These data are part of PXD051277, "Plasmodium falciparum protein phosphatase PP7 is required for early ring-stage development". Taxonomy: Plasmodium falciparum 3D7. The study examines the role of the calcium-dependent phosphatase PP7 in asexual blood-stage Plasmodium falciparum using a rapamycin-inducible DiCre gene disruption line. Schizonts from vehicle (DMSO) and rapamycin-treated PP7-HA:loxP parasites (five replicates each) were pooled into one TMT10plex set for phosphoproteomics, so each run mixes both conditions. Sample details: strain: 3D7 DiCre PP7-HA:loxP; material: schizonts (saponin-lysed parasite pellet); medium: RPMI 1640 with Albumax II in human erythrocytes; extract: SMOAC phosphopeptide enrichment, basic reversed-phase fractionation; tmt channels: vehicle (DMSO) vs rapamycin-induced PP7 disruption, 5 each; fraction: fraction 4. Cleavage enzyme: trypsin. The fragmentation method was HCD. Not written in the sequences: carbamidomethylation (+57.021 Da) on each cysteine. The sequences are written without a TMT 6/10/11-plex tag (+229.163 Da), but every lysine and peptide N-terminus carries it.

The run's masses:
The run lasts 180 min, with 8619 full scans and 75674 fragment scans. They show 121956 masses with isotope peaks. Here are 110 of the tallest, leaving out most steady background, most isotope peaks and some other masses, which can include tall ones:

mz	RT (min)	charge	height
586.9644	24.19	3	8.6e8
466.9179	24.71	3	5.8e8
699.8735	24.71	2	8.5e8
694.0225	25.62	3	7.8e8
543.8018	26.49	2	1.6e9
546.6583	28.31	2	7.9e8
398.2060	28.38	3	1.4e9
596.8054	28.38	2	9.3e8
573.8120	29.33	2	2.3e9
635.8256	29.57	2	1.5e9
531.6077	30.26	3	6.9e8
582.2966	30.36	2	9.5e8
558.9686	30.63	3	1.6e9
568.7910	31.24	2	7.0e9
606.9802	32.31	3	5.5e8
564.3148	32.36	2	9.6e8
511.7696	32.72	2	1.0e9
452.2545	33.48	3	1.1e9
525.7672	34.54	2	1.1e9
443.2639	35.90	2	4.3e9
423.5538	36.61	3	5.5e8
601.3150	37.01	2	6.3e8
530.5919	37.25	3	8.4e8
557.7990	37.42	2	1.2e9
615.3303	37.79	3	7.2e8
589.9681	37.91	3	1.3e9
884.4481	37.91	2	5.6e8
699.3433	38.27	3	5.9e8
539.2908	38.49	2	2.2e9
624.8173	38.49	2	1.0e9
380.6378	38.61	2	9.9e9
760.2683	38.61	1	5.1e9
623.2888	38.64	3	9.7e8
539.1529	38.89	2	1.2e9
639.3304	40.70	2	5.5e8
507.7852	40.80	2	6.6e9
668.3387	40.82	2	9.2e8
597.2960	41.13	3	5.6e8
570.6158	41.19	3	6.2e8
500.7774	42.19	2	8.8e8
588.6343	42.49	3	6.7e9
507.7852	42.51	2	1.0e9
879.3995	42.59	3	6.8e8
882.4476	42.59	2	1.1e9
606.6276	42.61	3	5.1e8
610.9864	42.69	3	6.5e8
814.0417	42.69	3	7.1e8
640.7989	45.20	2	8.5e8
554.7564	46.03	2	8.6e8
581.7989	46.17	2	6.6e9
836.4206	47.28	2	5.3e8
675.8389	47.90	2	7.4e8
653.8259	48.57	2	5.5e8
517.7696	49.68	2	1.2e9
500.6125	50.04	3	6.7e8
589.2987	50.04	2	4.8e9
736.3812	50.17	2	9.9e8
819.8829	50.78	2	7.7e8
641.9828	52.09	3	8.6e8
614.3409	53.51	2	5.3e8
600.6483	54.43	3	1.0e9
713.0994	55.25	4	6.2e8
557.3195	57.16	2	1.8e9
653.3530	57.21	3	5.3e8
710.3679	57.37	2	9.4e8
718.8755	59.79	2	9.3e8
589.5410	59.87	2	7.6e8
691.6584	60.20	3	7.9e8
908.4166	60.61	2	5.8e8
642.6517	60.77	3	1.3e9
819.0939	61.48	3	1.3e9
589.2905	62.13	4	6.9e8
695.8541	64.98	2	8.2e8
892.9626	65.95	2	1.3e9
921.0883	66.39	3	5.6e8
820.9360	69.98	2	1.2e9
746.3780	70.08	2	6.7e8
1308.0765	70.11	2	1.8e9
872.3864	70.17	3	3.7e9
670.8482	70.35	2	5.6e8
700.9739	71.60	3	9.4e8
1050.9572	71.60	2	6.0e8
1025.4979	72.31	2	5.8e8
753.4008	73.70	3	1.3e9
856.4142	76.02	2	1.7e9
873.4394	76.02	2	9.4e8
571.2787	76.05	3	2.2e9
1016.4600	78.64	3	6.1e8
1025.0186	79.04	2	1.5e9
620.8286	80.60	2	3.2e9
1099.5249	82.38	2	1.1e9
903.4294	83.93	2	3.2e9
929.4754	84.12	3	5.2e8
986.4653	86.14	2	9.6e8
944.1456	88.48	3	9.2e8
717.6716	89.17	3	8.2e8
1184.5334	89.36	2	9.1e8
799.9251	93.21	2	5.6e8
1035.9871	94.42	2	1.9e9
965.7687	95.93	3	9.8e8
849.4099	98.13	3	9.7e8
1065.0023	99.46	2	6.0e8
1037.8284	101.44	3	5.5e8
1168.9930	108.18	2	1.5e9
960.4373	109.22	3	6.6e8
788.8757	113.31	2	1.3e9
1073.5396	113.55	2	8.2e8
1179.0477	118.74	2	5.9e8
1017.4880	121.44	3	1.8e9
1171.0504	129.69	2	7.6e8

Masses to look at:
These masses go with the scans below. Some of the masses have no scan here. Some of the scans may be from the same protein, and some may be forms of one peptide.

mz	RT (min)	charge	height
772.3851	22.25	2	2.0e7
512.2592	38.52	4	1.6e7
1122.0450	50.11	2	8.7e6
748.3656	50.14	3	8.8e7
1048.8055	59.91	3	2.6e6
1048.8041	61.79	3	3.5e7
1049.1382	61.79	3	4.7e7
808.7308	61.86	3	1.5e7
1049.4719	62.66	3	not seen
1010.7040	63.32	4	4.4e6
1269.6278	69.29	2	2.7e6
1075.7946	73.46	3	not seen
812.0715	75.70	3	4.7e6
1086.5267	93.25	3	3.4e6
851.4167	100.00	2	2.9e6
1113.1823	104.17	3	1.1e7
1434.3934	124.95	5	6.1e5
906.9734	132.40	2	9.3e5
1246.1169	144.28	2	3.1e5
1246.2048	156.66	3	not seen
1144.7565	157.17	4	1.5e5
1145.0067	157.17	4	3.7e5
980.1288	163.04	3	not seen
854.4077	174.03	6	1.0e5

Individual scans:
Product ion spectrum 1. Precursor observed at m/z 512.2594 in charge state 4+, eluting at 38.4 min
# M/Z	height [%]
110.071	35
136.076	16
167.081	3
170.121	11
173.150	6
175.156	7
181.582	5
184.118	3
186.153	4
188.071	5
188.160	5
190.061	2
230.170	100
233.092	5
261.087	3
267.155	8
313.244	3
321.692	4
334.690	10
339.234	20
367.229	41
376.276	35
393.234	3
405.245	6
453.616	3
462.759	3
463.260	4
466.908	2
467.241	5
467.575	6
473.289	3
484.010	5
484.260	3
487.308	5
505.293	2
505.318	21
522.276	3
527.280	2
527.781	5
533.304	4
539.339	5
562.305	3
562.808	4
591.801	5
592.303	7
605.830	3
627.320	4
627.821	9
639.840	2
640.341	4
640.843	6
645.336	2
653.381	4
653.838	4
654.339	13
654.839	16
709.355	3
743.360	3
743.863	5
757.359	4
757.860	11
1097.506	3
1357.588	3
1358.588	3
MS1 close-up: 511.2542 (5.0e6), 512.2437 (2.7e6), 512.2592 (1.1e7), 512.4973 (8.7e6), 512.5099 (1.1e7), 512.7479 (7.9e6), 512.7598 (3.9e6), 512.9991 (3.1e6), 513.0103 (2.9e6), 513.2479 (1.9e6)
Explained peaks: 376.28 (y1 +K); 505.32 (y2 +E); 321.69 (y3++ +H); 393.23 (b1 +Y); 522.28 (b2 +E); 562.31 (b5++ +EKD); 487.31 (y2-H2O); 653.84 (b7-H3PO4++); 110.07 (immonium H); 136.08 (immonium Y); 230.17 (intact tag)
Potential peptides:
#1 YEEKDS(+79.97)NHEK - 99%
From: AP2 domain transcription factor AP2-L, putative (PF3D7_0730300, Q8IBF6)

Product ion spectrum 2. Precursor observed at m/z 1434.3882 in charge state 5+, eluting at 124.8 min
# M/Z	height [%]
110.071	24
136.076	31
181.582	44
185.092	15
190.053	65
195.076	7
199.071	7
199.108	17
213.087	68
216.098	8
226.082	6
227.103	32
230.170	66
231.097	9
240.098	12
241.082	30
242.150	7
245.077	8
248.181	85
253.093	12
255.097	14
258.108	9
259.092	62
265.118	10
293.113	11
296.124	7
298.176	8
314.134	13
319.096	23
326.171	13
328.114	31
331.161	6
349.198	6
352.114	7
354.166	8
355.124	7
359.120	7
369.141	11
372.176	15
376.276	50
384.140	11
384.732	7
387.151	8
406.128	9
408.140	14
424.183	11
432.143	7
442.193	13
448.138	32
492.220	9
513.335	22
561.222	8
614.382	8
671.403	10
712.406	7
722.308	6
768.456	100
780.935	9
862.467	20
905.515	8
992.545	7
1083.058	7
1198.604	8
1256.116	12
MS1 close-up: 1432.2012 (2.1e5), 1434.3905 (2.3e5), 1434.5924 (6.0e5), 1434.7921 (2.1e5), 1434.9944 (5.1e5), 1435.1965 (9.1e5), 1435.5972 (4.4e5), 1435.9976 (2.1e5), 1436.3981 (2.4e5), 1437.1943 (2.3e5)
Explained peaks: none
Potential peptides: no reliable match

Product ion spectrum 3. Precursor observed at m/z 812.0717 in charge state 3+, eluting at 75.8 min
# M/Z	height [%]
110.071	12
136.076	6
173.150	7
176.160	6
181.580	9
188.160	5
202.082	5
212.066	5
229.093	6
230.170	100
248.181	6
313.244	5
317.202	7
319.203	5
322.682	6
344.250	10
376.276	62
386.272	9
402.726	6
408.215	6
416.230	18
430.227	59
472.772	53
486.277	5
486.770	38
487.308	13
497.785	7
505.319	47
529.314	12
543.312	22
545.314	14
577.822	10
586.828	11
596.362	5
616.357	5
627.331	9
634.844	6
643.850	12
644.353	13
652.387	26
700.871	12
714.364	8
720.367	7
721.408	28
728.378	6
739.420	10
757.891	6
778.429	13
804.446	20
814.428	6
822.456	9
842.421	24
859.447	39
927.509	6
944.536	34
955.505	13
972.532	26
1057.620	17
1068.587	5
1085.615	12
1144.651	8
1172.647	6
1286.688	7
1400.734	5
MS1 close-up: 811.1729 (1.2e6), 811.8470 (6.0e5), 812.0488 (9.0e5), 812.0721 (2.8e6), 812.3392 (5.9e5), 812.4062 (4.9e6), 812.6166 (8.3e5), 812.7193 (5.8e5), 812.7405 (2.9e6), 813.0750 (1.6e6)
Explained peaks: 376.28 (y1 +K); 505.32 (y2 +E); 652.39 (y3 +F); 739.42 (y4 +S); 386.27 (b1 +R); 644.35 (b3 +EE); 322.68 (b3++); 859.45 (b5 +TN); 430.23 (b5++); 972.53 (b6 +L); 486.77 (b6++); 1085.62 (b7 +L); 543.31 (b7++); 1172.65 (b8 +S); 586.83 (b8++); 1286.69 (b9 +N); 643.85 (b9++); 1400.73 (b10 +N); 700.87 (b10++); 757.89 (b11++ +N); 487.31 (y2-H2O); 721.41 (y4-H2O); 822.46 (y5-H3PO4); 627.33 (b3-NH3); 728.38 (b4-NH3); 842.42 (b5-NH3); 955.51 (b6-NH3); 1068.59 (b7-NH3); 577.82 (b8-H2O++); 634.84 (b9-H2O++); 616.36 (a3); 944.54 (a6); 1057.62 (a7); 1144.65 (a8); 202.08 (internal SN); 229.09 (internal NN); 230.17 (intact tag)
Potential peptides:
#1 REETNLLSNNNT(+79.97)SFEK - 60%
#2 REETNLLSNNNTS(+79.97)FEK - 35%
The fragments leave the site open.
From: Tetratricopeptide repeat protein, putative (PF3D7_1310800, Q8IEK8)

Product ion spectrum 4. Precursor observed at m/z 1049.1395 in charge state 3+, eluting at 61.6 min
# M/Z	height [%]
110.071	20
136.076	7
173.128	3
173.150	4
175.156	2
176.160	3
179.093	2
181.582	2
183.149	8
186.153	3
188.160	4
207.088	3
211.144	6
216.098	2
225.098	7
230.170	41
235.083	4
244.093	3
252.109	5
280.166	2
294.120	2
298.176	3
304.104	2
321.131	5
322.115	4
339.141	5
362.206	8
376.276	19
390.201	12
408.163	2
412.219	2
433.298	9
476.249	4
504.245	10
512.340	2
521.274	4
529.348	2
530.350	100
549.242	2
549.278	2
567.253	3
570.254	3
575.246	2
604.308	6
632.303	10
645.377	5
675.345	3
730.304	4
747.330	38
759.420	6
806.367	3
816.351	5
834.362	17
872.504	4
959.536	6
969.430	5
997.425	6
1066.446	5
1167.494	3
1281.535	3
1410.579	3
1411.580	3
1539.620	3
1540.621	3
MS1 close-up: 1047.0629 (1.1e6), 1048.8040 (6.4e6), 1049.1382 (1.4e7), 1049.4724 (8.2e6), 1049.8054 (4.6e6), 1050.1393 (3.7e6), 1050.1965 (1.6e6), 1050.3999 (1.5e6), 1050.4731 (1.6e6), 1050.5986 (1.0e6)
Explained peaks: 376.28 (y1 +K); 433.30 (y2 +G); 530.35 (y3 +P); 645.38 (y4 +D); 759.42 (y5 +N); 872.50 (y6 +I); 959.54 (y7 +S); 390.20 (b1 +C); 504.25 (b2 +N); 632.30 (b3 +Q); 747.33 (b4 +D); 834.36 (b5 +S); 997.43 (b6 +Y); 512.34 (y3-H2O); 730.30 (b4-NH3); 816.35 (b5-H2O); 1066.45 (b7-H3PO4); 1167.49 (b8-H3PO4); 1281.54 (b9-H3PO4); 1410.58 (b10-H3PO4); 1539.62 (b11-H3PO4); 362.21 (a1); 476.25 (a2); 604.31 (a3); 806.37 (a5); 969.43 (a6); 183.15 (internal PL-CO); 207.09 (internal HS-H2O); 211.14 (internal PL); 216.10 (internal TN); 225.10 (internal HS); 244.09 (internal QD); 252.11 (internal NH); 280.17 (internal PLS-H2O); 298.18 (internal PLS); 321.13 (internal SNH-H2O); 339.14 (internal SNH); 412.22 (internal PLSN); 549.28 (internal PLSNH); 110.07 (immonium H); 136.08 (immonium Y); 230.17 (intact tag); 1411.58 (b10-H3PO4 isotope); 1540.62 (b11-H3PO4 isotope)
Potential peptides:
#1 CNQDSYS(+79.97)TNEEPLSNHSINDPGK at M+1 - 80%
#2 CNQDSYST(+79.97)NEEPLSNHSINDPGK at M+1 - 15%
The fragments leave the site open.
From: AP2 domain transcription factor AP2-L, putative (PF3D7_0730300, Q8IBF6)

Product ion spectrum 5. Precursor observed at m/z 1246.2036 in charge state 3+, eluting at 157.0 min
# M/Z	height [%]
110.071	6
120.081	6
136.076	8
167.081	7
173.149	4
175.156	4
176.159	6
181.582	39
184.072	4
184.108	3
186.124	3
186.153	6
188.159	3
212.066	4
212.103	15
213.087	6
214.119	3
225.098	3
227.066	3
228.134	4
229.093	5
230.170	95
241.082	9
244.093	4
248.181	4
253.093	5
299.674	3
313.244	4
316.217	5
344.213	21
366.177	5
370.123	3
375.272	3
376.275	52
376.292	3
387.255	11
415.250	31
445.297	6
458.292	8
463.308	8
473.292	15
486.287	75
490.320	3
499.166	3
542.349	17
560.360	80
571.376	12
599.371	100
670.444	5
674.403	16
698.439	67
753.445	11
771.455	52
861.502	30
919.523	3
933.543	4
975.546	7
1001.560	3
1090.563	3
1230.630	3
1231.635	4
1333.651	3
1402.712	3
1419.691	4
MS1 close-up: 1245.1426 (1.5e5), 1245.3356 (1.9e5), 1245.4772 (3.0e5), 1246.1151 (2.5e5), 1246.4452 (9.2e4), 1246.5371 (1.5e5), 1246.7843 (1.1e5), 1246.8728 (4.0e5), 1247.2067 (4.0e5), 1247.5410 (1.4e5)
Explained peaks: none
Potential peptides: unknown

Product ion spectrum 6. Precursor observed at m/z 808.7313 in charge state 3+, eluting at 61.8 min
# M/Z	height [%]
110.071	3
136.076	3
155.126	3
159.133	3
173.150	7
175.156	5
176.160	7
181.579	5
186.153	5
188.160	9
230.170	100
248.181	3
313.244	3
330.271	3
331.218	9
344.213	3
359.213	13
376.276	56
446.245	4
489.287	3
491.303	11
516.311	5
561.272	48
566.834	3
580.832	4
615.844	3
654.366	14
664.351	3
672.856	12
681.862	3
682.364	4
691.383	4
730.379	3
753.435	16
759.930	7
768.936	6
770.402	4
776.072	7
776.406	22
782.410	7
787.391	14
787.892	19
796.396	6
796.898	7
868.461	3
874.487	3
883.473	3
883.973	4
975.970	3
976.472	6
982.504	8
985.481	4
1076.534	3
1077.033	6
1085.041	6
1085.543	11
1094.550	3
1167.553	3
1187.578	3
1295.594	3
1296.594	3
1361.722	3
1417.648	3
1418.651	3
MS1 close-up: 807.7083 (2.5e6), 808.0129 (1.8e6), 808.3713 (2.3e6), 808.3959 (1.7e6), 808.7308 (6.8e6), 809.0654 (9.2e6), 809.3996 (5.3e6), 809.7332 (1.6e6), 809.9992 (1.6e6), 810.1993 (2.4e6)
Explained peaks: 376.28 (y1 +K); 491.30 (y2 +D); 654.37 (y3 +Y); 753.44 (y4 +V); 868.46 (y5 +D); 982.50 (y6 +N); 359.21 (b1 +E); 446.25 (b2 +S); 561.27 (b3 +D); 516.31 (b5++ +IK); 580.83 (b6++ +E); 1295.59 (y9-H3PO4); 883.47 (y11-H3PO4++); 672.86 (b8-H3PO4++); 787.39 (b10-H3PO4++); 975.97 (b13-H3PO4++); 331.22 (a1); 776.07 (p-H3PO4+++); 136.08 (immonium Y); 230.17 (intact tag); 787.89 (b10-H3PO4++ isotope); 883.97 (y11-H3PO4++ isotope); 976.47 (b13-H3PO4++ isotope); 1296.59 (y9-H3PO4 isotope)
Potential peptides:
#1 ESDIKES(+79.97)DNDVYDK - 99%
From: ATP-dependent RNA helicase DHR1, putative (PF3D7_1302700, Q8IET8)

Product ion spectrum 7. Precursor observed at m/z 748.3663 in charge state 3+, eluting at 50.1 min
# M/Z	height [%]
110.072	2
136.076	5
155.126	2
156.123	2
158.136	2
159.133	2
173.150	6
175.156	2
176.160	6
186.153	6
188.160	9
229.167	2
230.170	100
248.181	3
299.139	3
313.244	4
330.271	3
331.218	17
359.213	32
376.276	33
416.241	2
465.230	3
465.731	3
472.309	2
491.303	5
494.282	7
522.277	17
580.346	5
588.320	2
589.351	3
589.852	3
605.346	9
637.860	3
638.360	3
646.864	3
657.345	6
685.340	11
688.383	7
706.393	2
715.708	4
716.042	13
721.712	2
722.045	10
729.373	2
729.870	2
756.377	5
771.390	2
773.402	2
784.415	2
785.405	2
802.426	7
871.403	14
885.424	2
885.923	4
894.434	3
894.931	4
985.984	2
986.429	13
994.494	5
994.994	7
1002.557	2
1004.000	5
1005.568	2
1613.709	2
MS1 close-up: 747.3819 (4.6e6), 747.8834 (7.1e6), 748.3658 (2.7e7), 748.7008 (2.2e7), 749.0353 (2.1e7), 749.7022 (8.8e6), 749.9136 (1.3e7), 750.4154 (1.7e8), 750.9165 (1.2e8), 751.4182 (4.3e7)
Explained peaks: 376.28 (y1 +K); 491.30 (y2 +D); 605.35 (y3 +N); 359.21 (b1 +E); 522.28 (b2 +Y); 685.34 (b3 +Y); 756.38 (b4 +A); 871.40 (b5 +D); 986.43 (b6 +D); 729.37 (b8++ +KN); 588.32 (y3-NH3); 688.38 (y4-H3PO4); 802.43 (y5-H3PO4); 580.35 (y6-H3PO4++); 637.86 (y7-H3PO4++); 885.42 (b11-H3PO4++); 331.22 (a1); 494.28 (a2); 657.35 (a3); 715.71 (p-H3PO4+++); 472.31 (internal KN); 136.08 (immonium Y); 230.17 (intact tag); 638.36 (y7-H3PO4++ isotope); 729.87 (b8++ isotope); 885.92 (b11-H3PO4++ isotope)
Potential peptides:
#1 EYYADDKNT(+79.97)NDK - 99%
From: MA3 domain-containing protein, putative (PF3D7_1457300, Q8IKQ7)

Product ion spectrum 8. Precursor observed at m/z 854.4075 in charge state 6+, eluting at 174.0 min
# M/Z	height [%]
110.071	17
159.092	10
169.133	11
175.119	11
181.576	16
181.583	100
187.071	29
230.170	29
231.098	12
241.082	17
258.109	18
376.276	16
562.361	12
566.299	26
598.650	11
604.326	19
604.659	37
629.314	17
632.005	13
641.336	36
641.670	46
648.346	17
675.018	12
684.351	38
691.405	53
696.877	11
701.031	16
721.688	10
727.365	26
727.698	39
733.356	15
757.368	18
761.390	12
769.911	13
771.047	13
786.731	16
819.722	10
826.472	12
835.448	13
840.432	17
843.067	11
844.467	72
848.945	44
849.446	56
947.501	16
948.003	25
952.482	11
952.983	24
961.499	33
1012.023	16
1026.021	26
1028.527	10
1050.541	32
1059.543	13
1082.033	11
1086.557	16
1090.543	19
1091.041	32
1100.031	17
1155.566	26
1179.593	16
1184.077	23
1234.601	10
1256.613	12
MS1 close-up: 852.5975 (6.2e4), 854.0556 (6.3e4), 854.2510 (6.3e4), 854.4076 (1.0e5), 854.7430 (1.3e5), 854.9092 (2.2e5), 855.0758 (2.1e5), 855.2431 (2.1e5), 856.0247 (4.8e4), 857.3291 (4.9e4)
Explained peaks: none
Potential peptides: unassigned

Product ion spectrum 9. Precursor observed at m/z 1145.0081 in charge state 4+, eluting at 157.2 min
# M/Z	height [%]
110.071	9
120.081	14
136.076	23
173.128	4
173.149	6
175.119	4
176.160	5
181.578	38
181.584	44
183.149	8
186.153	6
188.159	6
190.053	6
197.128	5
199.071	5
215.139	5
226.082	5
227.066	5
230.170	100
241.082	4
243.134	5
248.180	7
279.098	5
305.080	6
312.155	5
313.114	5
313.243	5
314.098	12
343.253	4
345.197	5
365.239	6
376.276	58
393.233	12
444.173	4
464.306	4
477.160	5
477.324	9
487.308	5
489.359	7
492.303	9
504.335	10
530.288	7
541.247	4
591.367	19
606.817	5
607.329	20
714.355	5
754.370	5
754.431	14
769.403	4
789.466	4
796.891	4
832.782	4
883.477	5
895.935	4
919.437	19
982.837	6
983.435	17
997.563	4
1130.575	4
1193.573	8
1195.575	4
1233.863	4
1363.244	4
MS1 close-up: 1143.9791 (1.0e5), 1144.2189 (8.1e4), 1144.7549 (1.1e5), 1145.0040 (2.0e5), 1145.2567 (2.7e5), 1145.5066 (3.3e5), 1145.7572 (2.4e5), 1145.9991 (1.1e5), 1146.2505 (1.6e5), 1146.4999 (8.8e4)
Explained peaks: 376.28 (y1 +K); 504.34 (y2 +Q); 591.37 (y3 +S); 754.43 (y4 +Y); 883.48 (y5 +E); 393.23 (b1 +Y); 492.30 (b2 +V); 607.33 (b3 +D); 754.37 (b4 +M(+15.99)); 983.44 (b6 +ND); 1193.57 (b8 +PI); 487.31 (y2-NH3); 919.44 (b6-CH4SO); 365.24 (a1); 464.31 (a2); 444.17 (internal NAEE); 120.08 (immonium F); 136.08 (immonium Y); 230.17 (intact tag)
Potential peptides:
#1 YVDM(+15.99)NDPIYDS(+79.97)EIEDENCFYTVVNAEEIEYSQK at M+1 - 30%
#2 YVDM(+15.99)NDPIY(+79.97)DSEIEDENCFYTVVNAEEIEYSQK at M+1 - 20%
#3 YVDM(+15.99)NDPIYDSEIEDENCFYT(+79.97)VVNAEEIEYSQK at M+1 - 20%
#4 YVDM(+15.99)NDPIYDSEIEDENCFY(+79.97)TVVNAEEIEYSQK at M+1 - 15%
The fragments leave the site open.
From: MA3 domain-containing protein, putative (PF3D7_1457300, Q8IKQ7)

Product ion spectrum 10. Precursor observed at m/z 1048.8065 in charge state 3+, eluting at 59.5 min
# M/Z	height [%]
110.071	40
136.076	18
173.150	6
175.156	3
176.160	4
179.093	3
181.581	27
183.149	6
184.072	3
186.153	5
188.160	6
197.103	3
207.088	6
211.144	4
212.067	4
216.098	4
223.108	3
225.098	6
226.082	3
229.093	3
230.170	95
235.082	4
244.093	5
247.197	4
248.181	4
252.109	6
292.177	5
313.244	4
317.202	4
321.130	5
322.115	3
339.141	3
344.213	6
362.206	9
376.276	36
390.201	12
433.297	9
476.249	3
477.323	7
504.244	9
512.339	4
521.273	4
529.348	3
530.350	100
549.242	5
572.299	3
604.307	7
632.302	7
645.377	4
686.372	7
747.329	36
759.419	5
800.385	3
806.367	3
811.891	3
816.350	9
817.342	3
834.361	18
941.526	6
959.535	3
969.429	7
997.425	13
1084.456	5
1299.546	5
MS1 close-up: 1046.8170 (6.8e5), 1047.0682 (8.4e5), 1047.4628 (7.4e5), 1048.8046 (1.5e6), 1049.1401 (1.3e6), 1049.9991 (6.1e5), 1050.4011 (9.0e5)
Explained peaks: 376.28 (y1 +K); 433.30 (y2 +G); 530.35 (y3 +P); 645.38 (y4 +D); 759.42 (y5 +N); 959.54 (y7 +SI); 390.20 (b1 +C); 504.24 (b2 +N); 632.30 (b3 +Q); 747.33 (b4 +D); 834.36 (b5 +S); 997.43 (b6 +Y); 1084.46 (b7 +S); 1299.55 (b9 +TN); 512.34 (y3-H2O); 941.53 (y7-H2O); 816.35 (b5-H2O); 817.34 (b5-NH3); 362.21 (a1); 476.25 (a2); 604.31 (a3); 806.37 (a5); 969.43 (a6); 183.15 (internal PL-CO); 197.10 (internal HS-CO); 207.09 (internal HS-H2O); 211.14 (internal PL); 216.10 (internal TN); 225.10 (internal HS); 244.09 (internal QD); 252.11 (internal NH); 321.13 (internal NHS-H2O); 339.14 (internal NHS); 110.07 (immonium H); 136.08 (immonium Y); 230.17 (intact tag)
Potential peptides:
#1 CNQDSYSTNEEPLS(+79.97)NHSINDPGK - 60%
#2 CNQDSYSTNEEPLSNHS(+79.97)INDPGK - 35%
The fragments leave the site open.
From: AP2 domain transcription factor AP2-L, putative (PF3D7_0730300, Q8IBF6)

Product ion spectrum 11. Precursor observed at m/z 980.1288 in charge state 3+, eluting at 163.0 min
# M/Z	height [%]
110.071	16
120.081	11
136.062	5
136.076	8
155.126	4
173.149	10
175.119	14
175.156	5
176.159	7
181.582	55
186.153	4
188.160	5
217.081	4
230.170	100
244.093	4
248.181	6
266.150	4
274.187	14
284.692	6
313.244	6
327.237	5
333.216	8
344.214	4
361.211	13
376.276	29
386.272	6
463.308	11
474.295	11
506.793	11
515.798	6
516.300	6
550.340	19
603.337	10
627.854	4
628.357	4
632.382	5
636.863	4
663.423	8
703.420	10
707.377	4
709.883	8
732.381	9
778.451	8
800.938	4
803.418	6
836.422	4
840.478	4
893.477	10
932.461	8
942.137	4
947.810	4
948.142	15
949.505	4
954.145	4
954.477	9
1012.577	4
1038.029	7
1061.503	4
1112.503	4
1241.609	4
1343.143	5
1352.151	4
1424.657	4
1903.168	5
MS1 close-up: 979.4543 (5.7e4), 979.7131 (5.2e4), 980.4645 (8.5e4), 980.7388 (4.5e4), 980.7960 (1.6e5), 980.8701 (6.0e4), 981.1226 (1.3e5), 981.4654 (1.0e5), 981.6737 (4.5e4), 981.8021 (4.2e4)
Explained peaks: none
Potential peptides: no confident match

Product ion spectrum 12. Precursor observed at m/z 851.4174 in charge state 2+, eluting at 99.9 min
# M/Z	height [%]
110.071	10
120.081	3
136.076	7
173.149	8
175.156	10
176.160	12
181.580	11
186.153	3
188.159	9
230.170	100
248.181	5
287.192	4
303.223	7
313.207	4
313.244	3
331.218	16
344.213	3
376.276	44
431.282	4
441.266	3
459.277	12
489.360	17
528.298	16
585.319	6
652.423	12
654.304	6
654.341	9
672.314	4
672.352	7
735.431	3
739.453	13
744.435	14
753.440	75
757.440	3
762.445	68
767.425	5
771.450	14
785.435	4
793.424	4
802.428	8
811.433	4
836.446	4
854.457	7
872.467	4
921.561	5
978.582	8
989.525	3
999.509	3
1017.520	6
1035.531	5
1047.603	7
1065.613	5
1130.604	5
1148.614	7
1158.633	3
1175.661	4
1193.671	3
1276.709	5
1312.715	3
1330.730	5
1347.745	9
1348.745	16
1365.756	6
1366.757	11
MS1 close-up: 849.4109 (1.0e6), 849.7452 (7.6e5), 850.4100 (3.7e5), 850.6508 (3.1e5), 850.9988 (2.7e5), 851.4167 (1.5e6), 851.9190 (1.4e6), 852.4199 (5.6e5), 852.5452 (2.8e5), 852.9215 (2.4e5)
Explained peaks: 376.28 (y1 +K); 489.36 (y2 +L); 652.42 (y3 +Y); 331.22 (b1 +T); 459.28 (b2 +Q); 921.56 (y6-H3PO4); 978.58 (y7-H3PO4); 441.27 (b2-H2O); 528.30 (b3-H3PO4); 585.32 (b4-H3PO4); 672.35 (b5-H3PO4); 785.44 (b6-H3PO4); 303.22 (a1); 431.28 (a2); 802.43 (p-H3PO4++); 136.08 (immonium Y); 230.17 (intact tag)
Potential peptides:
#1 TQS(+79.97)GSLS(+79.97)YLK - 70%
#2 TQS(+79.97)GS(+79.97)LSYLK - 20%
The fragments leave the site open.
From: ATP-dependent RNA helicase DHR1, putative (PF3D7_1302700, Q8IET8)

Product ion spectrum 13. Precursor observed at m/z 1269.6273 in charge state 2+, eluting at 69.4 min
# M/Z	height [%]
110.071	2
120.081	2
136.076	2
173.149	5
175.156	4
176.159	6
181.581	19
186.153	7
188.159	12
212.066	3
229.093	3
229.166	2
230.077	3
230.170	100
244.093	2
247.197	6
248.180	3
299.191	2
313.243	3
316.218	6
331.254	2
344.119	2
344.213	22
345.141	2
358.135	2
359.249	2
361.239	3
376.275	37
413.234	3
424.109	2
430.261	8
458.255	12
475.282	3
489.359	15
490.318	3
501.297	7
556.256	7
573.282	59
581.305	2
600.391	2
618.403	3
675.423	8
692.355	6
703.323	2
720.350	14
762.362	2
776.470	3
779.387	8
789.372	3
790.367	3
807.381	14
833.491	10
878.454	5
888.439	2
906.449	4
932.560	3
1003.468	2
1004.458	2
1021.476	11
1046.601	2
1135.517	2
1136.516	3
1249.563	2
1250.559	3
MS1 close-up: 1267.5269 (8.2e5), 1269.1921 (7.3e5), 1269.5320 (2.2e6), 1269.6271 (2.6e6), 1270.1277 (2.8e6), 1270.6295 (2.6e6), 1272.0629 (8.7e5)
Explained peaks: 376.28 (y1 +K); 489.36 (y2 +I); 618.40 (y3 +E); 675.42 (y4 +G); 776.47 (y5 +T); 833.49 (y6 +G); 932.56 (y7 +V); 1046.60 (y8 +N); 344.21 (b1 +N); 458.26 (b2 +N); 573.28 (b3 +D); 720.35 (b4 +F); 807.38 (b5 +S); 906.45 (b6 +V); 1021.48 (b7 +D); 1135.52 (b8 +N); 1249.56 (b9 +N); 359.25 (y1-NH3); 600.39 (y3-H2O); 556.26 (b3-NH3); 703.32 (b4-NH3); 789.37 (b5-H2O); 888.44 (b6-H2O); 1003.47 (b7-H2O); 1004.46 (b7-NH3); 316.22 (a1); 430.26 (a2); 692.36 (a4); 779.39 (a5); 878.45 (a6); 229.09 (internal NN); 230.08 (internal ND); 244.09 (internal NE); 344.12 (internal DNN); 345.14 (internal GTGE); 358.14 (internal NNE); 120.08 (immonium F); 230.17 (intact tag); 1136.52 (b8 isotope); 1250.56 (b9 isotope)
Potential peptides:
#1 NNDFSVDNNNENVGTGEIK - 99%
From: AP2 domain transcription factor AP2-L, putative (PF3D7_0730300, Q8IBF6)

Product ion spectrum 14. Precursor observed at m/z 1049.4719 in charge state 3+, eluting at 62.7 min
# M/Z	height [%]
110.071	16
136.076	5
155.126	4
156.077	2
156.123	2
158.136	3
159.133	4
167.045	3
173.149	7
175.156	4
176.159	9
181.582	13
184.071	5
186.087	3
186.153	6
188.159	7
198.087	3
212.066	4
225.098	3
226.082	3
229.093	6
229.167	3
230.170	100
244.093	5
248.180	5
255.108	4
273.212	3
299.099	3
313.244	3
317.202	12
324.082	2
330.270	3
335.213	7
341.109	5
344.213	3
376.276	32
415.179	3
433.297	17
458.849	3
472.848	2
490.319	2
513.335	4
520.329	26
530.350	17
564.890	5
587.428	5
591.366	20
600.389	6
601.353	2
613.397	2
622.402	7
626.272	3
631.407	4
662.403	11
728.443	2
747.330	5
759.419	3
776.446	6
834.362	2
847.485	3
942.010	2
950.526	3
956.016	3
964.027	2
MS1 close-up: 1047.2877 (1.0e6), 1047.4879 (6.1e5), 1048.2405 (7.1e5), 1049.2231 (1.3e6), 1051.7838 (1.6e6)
Explained peaks: 376.28 (y1 +K); 433.30 (y2 +G); 530.35 (y3 +P); 759.42 (y5 +ND); 747.33 (b4); 834.36 (b5 +S); 110.07 (immonium H); 136.08 (immonium Y); 230.17 (intact tag)
Potential peptides:
#1 CNQDSYSTNEEPLSNHS(+79.97)INDPGK at M+2 - 25%
#2 CNQDSYSTNEEPLS(+79.97)NHSINDPGK at M+2 - 20%
#3 CNQDSY(+79.97)STNEEPLSNHSINDPGK at M+2 - 15%
#4 CNQDSYS(+79.97)TNEEPLSNHSINDPGK at M+2 - 10%
#5 none of these - 30%
The fragments leave the site open.
From: AP2 domain transcription factor AP2-L, putative (PF3D7_0730300, Q8IBF6), if the peptide is right

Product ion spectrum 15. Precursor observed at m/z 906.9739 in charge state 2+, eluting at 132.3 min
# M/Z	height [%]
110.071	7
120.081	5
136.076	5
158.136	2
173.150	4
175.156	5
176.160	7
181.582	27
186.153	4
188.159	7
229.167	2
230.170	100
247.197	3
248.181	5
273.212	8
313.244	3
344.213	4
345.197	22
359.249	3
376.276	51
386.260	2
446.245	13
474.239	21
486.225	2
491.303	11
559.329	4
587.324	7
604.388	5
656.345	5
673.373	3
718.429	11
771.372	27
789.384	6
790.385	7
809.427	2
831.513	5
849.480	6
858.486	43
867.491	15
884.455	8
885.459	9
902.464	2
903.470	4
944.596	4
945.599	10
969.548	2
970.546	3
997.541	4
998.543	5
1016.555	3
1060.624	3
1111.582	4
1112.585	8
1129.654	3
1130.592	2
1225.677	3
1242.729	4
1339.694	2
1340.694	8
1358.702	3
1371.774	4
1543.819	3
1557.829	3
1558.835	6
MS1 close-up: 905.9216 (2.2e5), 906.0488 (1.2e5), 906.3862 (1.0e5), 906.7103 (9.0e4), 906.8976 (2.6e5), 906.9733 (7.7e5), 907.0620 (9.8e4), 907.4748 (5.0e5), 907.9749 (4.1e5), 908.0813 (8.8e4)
Explained peaks: 376.28 (y1 +K); 491.30 (y2 +D); 604.39 (y3 +I); 718.43 (y4 +N); 831.51 (y5 +I); 944.60 (y6 +L); 345.20 (b1 +D); 474.24 (b2 +E); 587.32 (b3 +L); 359.25 (y1-NH3); 656.35 (b4-H3PO4); 771.37 (b5-H3PO4); 884.46 (b6-H3PO4); 997.54 (b7-H3PO4); 1111.58 (b8-H3PO4); 446.25 (a2); 559.33 (a3); 230.17 (intact tag); 885.46 (b6-H3PO4 isotope); 998.54 (b7-H3PO4 isotope)
Potential peptides:
#1 DELS(+79.97)DLINIDK - 99%
From: AP2 domain transcription factor AP2-L, putative (PF3D7_0730300, Q8IBF6)

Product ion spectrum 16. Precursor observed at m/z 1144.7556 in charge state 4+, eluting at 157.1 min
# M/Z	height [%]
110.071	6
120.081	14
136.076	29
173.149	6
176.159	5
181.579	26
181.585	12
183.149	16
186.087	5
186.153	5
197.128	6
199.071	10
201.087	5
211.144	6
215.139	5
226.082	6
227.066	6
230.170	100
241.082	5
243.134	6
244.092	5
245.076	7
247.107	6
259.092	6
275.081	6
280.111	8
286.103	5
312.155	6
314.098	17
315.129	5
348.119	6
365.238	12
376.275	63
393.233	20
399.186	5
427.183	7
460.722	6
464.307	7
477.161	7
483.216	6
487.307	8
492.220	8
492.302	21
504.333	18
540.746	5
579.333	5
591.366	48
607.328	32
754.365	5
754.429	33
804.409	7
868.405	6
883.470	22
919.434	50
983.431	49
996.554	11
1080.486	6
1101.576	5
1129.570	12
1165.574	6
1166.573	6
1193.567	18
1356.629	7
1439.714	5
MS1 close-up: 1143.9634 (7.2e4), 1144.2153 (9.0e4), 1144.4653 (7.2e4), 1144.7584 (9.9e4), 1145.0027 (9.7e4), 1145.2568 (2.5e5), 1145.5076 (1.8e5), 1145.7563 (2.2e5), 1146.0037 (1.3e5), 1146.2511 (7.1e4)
Explained peaks: 376.28 (y1 +K); 504.33 (y2 +Q); 591.37 (y3 +S); 754.43 (y4 +Y); 883.47 (y5 +E); 996.55 (y6 +I); 1439.71 (y10); 393.23 (b1 +Y); 492.30 (b2 +V); 607.33 (b3 +D); 754.37 (b4 +M(+15.99)); 868.41 (b5 +N); 983.43 (b6 +D); 1080.49 (b7 +P); 1193.57 (b8 +I); 1356.63 (b9 +Y); 487.31 (y2-NH3); 804.41 (b5-CH4SO); 919.43 (b6-CH4SO); 1129.57 (b8-CH4SO); 365.24 (a1); 464.31 (a2); 579.33 (a3); 1165.57 (a8); 183.15 (internal PI-CO); 186.09 (internal NA); 201.09 (internal AE); 211.14 (internal PI); 215.14 (internal EI-CO); 226.08 (internal EN-H2O); 227.07 (internal ED-H2O); 241.08 (internal EE-H2O); 243.13 (internal EI); 244.09 (internal EN); 245.08 (internal ED); 259.09 (internal EE); 275.08 (internal NC); 315.13 (internal NAE); 120.08 (immonium F); 136.08 (immonium Y); 230.17 (intact tag); 1166.57 (a8 isotope)
Potential peptides:
#1 YVDM(+15.99)NDPIYDS(+79.97)EIEDENCFYTVVNAEEIEYSQK - 55%
#2 YVDM(+15.99)NDPIYDSEIEDENCFYT(+79.97)VVNAEEIEYSQK - 25%
#3 YVDM(+15.99)NDPIYDSEIEDENCFY(+79.97)TVVNAEEIEYSQK - 15%
The fragments leave the site open.
From: MA3 domain-containing protein, putative (PF3D7_1457300, Q8IKQ7)

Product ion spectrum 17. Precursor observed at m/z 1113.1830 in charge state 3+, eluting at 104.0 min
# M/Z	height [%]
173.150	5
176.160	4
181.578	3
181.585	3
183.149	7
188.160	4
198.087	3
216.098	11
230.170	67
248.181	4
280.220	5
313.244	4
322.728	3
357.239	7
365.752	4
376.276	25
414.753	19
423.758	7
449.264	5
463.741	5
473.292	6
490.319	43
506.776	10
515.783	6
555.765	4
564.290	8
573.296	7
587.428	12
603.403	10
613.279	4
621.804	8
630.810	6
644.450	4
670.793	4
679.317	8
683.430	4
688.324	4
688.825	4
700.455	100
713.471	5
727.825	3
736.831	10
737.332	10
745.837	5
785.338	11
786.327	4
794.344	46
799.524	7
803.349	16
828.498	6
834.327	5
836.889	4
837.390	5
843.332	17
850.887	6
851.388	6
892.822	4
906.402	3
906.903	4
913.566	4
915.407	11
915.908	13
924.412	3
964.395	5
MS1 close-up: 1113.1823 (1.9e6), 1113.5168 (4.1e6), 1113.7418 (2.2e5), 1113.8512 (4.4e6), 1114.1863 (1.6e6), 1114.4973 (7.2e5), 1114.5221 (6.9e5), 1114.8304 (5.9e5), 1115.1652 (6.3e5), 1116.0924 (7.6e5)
Explained peaks: 376.28 (y1 +K); 490.32 (y2 +N); 603.40 (y3 +I); 700.46 (y4 +P); 799.52 (y5 +V); 913.57 (y6 +N); 587.43 (b1 +K); 644.45 (b2 +G); 322.73 (b2++); 463.74 (b4++ +S(+79.97)D); 473.29 (y2-NH3); 683.43 (y4-NH3); 713.47 (b3-H3PO4); 357.24 (b3-H3PO4++); 828.50 (b4-H3PO4); 414.75 (b4-H3PO4++); 515.78 (b6-H3PO4++); 555.77 (b6-H2O++); 573.30 (b7-H3PO4++); 613.28 (b7-H2O++); 630.81 (b8-H3PO4++); 670.79 (b8-H2O++); 688.32 (b9-H3PO4++); 745.84 (b10-H3PO4++); 803.35 (b11-H3PO4++); 843.33 (b11-H2O++); 924.41 (b13-H3PO4++); 964.40 (b13-H2O++); 230.17 (intact tag); 688.83 (b9-H3PO4++ isotope)
Potential peptides:
#1 KGS(+79.97)DSDDDDDDIEIANT(+79.97)NVPINK - 98%
From: Zinc finger protein, putative (PF3D7_1415900, Q8ILT7)

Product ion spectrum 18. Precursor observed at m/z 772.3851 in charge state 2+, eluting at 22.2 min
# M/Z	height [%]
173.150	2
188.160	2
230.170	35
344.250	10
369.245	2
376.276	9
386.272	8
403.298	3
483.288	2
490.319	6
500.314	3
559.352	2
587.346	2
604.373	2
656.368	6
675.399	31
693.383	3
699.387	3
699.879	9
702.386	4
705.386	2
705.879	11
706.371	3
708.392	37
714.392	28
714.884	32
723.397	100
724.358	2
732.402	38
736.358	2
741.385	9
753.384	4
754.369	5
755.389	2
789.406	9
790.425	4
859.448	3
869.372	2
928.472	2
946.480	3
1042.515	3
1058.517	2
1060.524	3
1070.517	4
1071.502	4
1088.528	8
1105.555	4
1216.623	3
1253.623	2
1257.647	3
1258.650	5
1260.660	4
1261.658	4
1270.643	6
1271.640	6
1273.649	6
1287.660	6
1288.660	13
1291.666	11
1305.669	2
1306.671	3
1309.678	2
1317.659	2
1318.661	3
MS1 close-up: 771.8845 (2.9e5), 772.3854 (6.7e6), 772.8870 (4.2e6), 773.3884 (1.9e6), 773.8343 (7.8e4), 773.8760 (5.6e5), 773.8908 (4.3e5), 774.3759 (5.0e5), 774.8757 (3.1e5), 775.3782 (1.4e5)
Explained peaks: 376.28 (y1 +K); 490.32 (y2 +N); 675.40 (y4 +GQ); 790.43 (y5 +D); 386.27 (b1 +R); 500.31 (b2 +N); 587.35 (b3 +S); 869.37 (b5 +S(+79.97)D); 859.45 (y6-H3PO4); 946.48 (y7-H3PO4); 1060.52 (y8-H3PO4); 483.29 (b2-NH3); 656.37 (b4-H3PO4); 1070.52 (b8-H3PO4); 559.35 (a3); 723.40 (p-H3PO4++); 230.17 (intact tag)
Potential peptides:
#1 RNSS(+79.97)DGQNK - 98%
From: AP2 domain transcription factor AP2-L, putative (PF3D7_0730300, Q8IBF6)

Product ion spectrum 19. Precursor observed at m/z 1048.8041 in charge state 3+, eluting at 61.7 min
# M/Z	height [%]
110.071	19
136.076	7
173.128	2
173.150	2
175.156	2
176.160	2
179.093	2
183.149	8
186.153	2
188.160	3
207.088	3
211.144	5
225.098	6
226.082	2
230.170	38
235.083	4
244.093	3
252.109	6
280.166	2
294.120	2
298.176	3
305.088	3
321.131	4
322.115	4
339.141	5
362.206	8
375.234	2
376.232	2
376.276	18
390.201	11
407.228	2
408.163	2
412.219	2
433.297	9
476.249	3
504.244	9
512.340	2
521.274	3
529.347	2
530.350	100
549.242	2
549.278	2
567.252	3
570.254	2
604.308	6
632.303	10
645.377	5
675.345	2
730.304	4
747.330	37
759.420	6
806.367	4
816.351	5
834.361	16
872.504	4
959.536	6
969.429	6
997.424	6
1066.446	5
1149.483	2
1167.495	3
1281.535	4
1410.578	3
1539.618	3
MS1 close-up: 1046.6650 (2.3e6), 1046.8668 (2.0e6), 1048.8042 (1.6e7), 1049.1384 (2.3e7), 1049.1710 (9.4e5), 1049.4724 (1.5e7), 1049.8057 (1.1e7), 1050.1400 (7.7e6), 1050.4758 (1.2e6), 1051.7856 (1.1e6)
Explained peaks: 376.28 (y1 +K); 433.30 (y2 +G); 530.35 (y3 +P); 645.38 (y4 +D); 759.42 (y5 +N); 872.50 (y6 +I); 959.54 (y7 +S); 390.20 (b1 +C); 504.24 (b2 +N); 632.30 (b3 +Q); 747.33 (b4 +D); 834.36 (b5 +S); 997.42 (b6 +Y); 512.34 (y3-H2O); 730.30 (b4-NH3); 816.35 (b5-H2O); 1066.45 (b7-H3PO4); 1167.50 (b8-H3PO4); 1281.54 (b9-H3PO4); 1410.58 (b10-H3PO4); 1539.62 (b11-H3PO4); 362.21 (a1); 476.25 (a2); 604.31 (a3); 806.37 (a5); 969.43 (a6); 183.15 (internal PL-CO); 207.09 (internal HS-H2O); 211.14 (internal PL); 225.10 (internal HS); 244.09 (internal QD); 252.11 (internal NH); 280.17 (internal PLS-H2O); 298.18 (internal PLS); 321.13 (internal SNH-H2O); 339.14 (internal SNH); 412.22 (internal PLSN); 549.28 (internal PLSNH); 110.07 (immonium H); 136.08 (immonium Y); 230.17 (intact tag)
Potential peptides:
#1 CNQDSYS(+79.97)TNEEPLSNHSINDPGK - 85%
#2 CNQDSYST(+79.97)NEEPLSNHSINDPGK - 15%
The fragments leave the site open.
From: AP2 domain transcription factor AP2-L, putative (PF3D7_0730300, Q8IBF6)

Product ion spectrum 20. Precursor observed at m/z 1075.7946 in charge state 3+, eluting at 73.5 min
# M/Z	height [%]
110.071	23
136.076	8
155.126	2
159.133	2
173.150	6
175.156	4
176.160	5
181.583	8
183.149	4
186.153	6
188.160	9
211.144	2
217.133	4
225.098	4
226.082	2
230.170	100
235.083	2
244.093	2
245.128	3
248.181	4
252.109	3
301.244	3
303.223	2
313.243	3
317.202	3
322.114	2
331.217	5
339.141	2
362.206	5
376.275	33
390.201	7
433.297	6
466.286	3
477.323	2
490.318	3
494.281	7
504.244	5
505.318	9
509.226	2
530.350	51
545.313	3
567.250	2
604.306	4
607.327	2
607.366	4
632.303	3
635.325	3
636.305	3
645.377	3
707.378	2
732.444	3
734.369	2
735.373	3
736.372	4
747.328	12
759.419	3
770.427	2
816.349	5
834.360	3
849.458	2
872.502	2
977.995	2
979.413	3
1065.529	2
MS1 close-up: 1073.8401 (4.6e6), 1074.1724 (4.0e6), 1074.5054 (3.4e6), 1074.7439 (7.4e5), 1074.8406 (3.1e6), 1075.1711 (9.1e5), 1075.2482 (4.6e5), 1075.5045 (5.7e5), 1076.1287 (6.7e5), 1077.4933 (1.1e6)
Explained peaks: 376.28 (y1 +K); 433.30 (y2 +G); 530.35 (y3 +P); 645.38 (y4 +D); 759.42 (y5 +N); 872.50 (y6 +I); 390.20 (b1 +C); 504.24 (b2 +N); 632.30 (b3 +Q); 747.33 (b4 +D); 834.36 (b5 +S); 816.35 (b5-H2O); 979.41 (b6-H2O); 362.21 (a1); 604.31 (a3); 183.15 (internal PL-CO); 211.14 (internal PL); 225.10 (internal HS); 244.09 (internal QD); 252.11 (internal NH); 339.14 (internal NHS); 110.07 (immonium H); 136.08 (immonium Y); 230.17 (intact tag)
Potential peptides:
#1 CNQDSYS(+79.97)TNEEPLS(+79.97)NHSINDPGK at M+1 - 25%
#2 CNQDSYS(+79.97)TNEEPLSNHS(+79.97)INDPGK at M+1 - 15%
#3 CNQDSYSTNEEPLS(+79.97)NHS(+79.97)INDPGK at M+1 - 10%
#4 CNQDSYST(+79.97)NEEPLS(+79.97)NHSINDPGK at M+1 - 10%
#5 none of these - 40%
The fragments leave the site open.
From: AP2 domain transcription factor AP2-L, putative (PF3D7_0730300, Q8IBF6), if the peptide is right

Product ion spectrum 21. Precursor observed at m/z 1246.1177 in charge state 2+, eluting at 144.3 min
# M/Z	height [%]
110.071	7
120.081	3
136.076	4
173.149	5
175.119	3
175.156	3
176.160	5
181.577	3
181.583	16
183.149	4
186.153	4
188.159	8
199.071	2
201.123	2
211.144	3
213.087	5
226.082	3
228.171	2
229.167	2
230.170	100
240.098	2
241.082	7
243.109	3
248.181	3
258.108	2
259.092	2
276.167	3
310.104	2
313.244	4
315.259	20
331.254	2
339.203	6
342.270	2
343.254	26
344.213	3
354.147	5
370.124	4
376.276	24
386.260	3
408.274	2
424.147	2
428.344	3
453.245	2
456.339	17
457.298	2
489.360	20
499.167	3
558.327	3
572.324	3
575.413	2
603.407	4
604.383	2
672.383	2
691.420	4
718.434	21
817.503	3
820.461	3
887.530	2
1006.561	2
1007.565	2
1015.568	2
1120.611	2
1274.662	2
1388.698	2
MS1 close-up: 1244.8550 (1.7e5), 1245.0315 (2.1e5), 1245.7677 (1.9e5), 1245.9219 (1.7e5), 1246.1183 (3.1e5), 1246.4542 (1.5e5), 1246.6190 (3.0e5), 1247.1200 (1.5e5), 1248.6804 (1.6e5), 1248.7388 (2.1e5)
Explained peaks: 376.28 (y1 +K); 489.36 (y2 +I); 604.38 (y3 +D); 691.42 (y4 +S); 820.46 (y5 +E); 1006.56 (y7 +SV); 1120.61 (y8 +N); 343.25 (b1 +I); 456.34 (b2 +L); 603.41 (b3 +F); 718.43 (b4 +D); 817.50 (b5 +V); 1015.57 (b7-H3PO4); 315.26 (a1); 428.34 (a2); 575.41 (a3); 120.08 (immonium F); 230.17 (intact tag); 1007.57 (y7 isotope)
Potential peptides:
#1 ILFDVS(+79.97)EEENSVESDIK - 99%
From: ATP-dependent RNA helicase DHR1, putative (PF3D7_1302700, Q8IET8)

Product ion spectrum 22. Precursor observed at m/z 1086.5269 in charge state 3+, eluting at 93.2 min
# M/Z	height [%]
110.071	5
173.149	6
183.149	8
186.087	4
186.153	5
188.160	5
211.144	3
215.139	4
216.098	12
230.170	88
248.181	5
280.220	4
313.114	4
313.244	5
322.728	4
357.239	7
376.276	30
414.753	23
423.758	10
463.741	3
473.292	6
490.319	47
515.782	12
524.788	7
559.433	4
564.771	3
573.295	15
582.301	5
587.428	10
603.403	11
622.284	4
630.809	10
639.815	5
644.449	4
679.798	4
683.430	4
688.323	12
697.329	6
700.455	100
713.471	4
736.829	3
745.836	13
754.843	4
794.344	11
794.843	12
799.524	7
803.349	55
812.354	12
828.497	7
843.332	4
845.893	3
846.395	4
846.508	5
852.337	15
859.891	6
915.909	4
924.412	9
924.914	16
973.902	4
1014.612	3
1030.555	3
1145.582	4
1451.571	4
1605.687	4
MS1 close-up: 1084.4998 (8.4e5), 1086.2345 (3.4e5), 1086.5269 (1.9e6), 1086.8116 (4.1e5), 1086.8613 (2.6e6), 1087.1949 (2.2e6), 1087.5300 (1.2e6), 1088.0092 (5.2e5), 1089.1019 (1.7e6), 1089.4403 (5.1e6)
Relative to scan 17, this peptide measures about 79.97 Da lighter. Recurring here: that scan's b2, b2++, b4++, y1, y2, y3, y4 and y5.
Explained peaks: 376.28 (y1 +K); 490.32 (y2 +N); 603.40 (y3 +I); 700.46 (y4 +P); 799.52 (y5 +V); 1014.61 (y7 +TN); 587.43 (b1 +K); 644.45 (b2 +G); 322.73 (b2++); 463.74 (b4++ +S(+79.97)D); 564.77 (b6++ +SD); 622.28 (b7++ +D); 679.80 (b8++ +D); 852.34 (b11++ +DDD); 473.29 (y2-NH3); 683.43 (y4-NH3); 713.47 (b3-H3PO4); 357.24 (b3-H3PO4++); 828.50 (b4-H3PO4); 414.75 (b4-H3PO4++); 1030.56 (b6-H3PO4); 515.78 (b6-H3PO4++); 1145.58 (b7-H3PO4); 573.30 (b7-H3PO4++); 630.81 (b8-H3PO4++); 688.32 (b9-H3PO4++); 745.84 (b10-H3PO4++); 1605.69 (b11-H3PO4); 803.35 (b11-H3PO4++); 843.33 (b11-H2O++); 859.89 (b12-H3PO4++); 924.41 (b13-H3PO4++); 559.43 (a1); 183.15 (internal PI-CO); 186.09 (internal AN); 211.14 (internal PI); 216.10 (internal NT); 230.17 (intact tag); 924.91 (b13-H3PO4++ isotope)
Potential peptides:
#1 KGS(+79.97)DSDDDDDDIEIANTNVPINK - 90%
#2 KGSDS(+79.97)DDDDDDIEIANTNVPINK - 5%
The fragments leave the site open.
From: Zinc finger protein, putative (PF3D7_1415900, Q8ILT7)

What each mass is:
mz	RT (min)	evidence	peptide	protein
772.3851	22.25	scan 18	RNSS(+79.97)DGQNK	AP2 domain transcription factor AP2-L, putative (Q8IBF6)
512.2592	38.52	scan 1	YEEKDS(+79.97)NHEK	AP2 domain transcription factor AP2-L, putative (Q8IBF6)
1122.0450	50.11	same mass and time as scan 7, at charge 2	EYYADDKNT(+79.97)NDK	MA3 domain-containing protein, putative (Q8IKQ7)
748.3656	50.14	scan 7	EYYADDKNT(+79.97)NDK	MA3 domain-containing protein, putative (Q8IKQ7)
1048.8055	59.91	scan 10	CNQDSYSTNEEPLS(+79.97)NHSINDPGK (site uncertain)	AP2 domain transcription factor AP2-L, putative (Q8IBF6)
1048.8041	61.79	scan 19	CNQDSYS(+79.97)TNEEPLSNHSINDPGK (site uncertain)	AP2 domain transcription factor AP2-L, putative (Q8IBF6)
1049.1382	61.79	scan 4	CNQDSYS(+79.97)TNEEPLSNHSINDPGK at M+1 (site uncertain)	AP2 domain transcription factor AP2-L, putative (Q8IBF6)
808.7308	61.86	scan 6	ESDIKES(+79.97)DNDVYDK	ATP-dependent RNA helicase DHR1, putative (Q8IET8)
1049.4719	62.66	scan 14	CNQDSYSTNEEPLSNHS(+79.97)INDPGK at M+2 (only a guess)	AP2 domain transcription factor AP2-L, putative (Q8IBF6), if the peptide is right
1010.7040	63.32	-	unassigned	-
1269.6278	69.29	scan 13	NNDFSVDNNNENVGTGEIK	AP2 domain transcription factor AP2-L, putative (Q8IBF6)
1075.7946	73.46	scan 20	CNQDSYS(+79.97)TNEEPLS(+79.97)NHSINDPGK at M+1 (only a guess)	AP2 domain transcription factor AP2-L, putative (Q8IBF6), if the peptide is right
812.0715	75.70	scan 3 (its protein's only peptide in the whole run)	REETNLLSNNNT(+79.97)SFEK (site uncertain)	Tetratricopeptide repeat protein, putative (Q8IEK8) (rests on one peptide)
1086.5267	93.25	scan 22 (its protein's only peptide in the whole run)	KGS(+79.97)DSDDDDDDIEIANTNVPINK (site uncertain)	Zinc finger protein, putative (Q8ILT7) (rests on one peptide)
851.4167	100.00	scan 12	TQS(+79.97)GSLS(+79.97)YLK (site uncertain)	ATP-dependent RNA helicase DHR1, putative (Q8IET8)
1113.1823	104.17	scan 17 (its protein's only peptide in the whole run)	KGS(+79.97)DSDDDDDDIEIANT(+79.97)NVPINK	Zinc finger protein, putative (Q8ILT7) (rests on one peptide)
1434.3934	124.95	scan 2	unassigned	-
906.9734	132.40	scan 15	DELS(+79.97)DLINIDK	AP2 domain transcription factor AP2-L, putative (Q8IBF6)
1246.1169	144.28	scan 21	ILFDVS(+79.97)EEENSVESDIK	ATP-dependent RNA helicase DHR1, putative (Q8IET8)
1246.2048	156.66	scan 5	unassigned	-
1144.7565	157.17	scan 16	YVDM(+15.99)NDPIYDS(+79.97)EIEDENCFYTVVNAEEIEYSQK (site uncertain)	MA3 domain-containing protein, putative (Q8IKQ7)
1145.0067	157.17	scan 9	YVDM(+15.99)NDPIYDS(+79.97)EIEDENCFYTVVNAEEIEYSQK at M+1 (site uncertain)	MA3 domain-containing protein, putative (Q8IKQ7)
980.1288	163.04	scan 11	unassigned	-
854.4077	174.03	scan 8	unassigned	-

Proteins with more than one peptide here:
- Scans 1, 4, 10, 13, 15, 18 and 19: 5 peptides of AP2 domain transcription factor AP2-L, putative (PF3D7_0730300, Q8IBF6). These scans cover residues 726-735, 885-907, 945-953, 1147-1157 and 1204-1222 of its 1331 residues. Scans 14 and 20 may belong here too.
- Scans 6, 12 and 21: 3 peptides of ATP-dependent RNA helicase DHR1, putative (PF3D7_1302700, Q8IET8). These scans cover residues 79-88, 753-769 and 827-840 of its 1566 residues.
- Scans 7, 9 and 16: 2 peptides of MA3 domain-containing protein, putative (PF3D7_1457300, Q8IKQ7). These scans cover residues 25-57 and 246-257 of its 639 residues.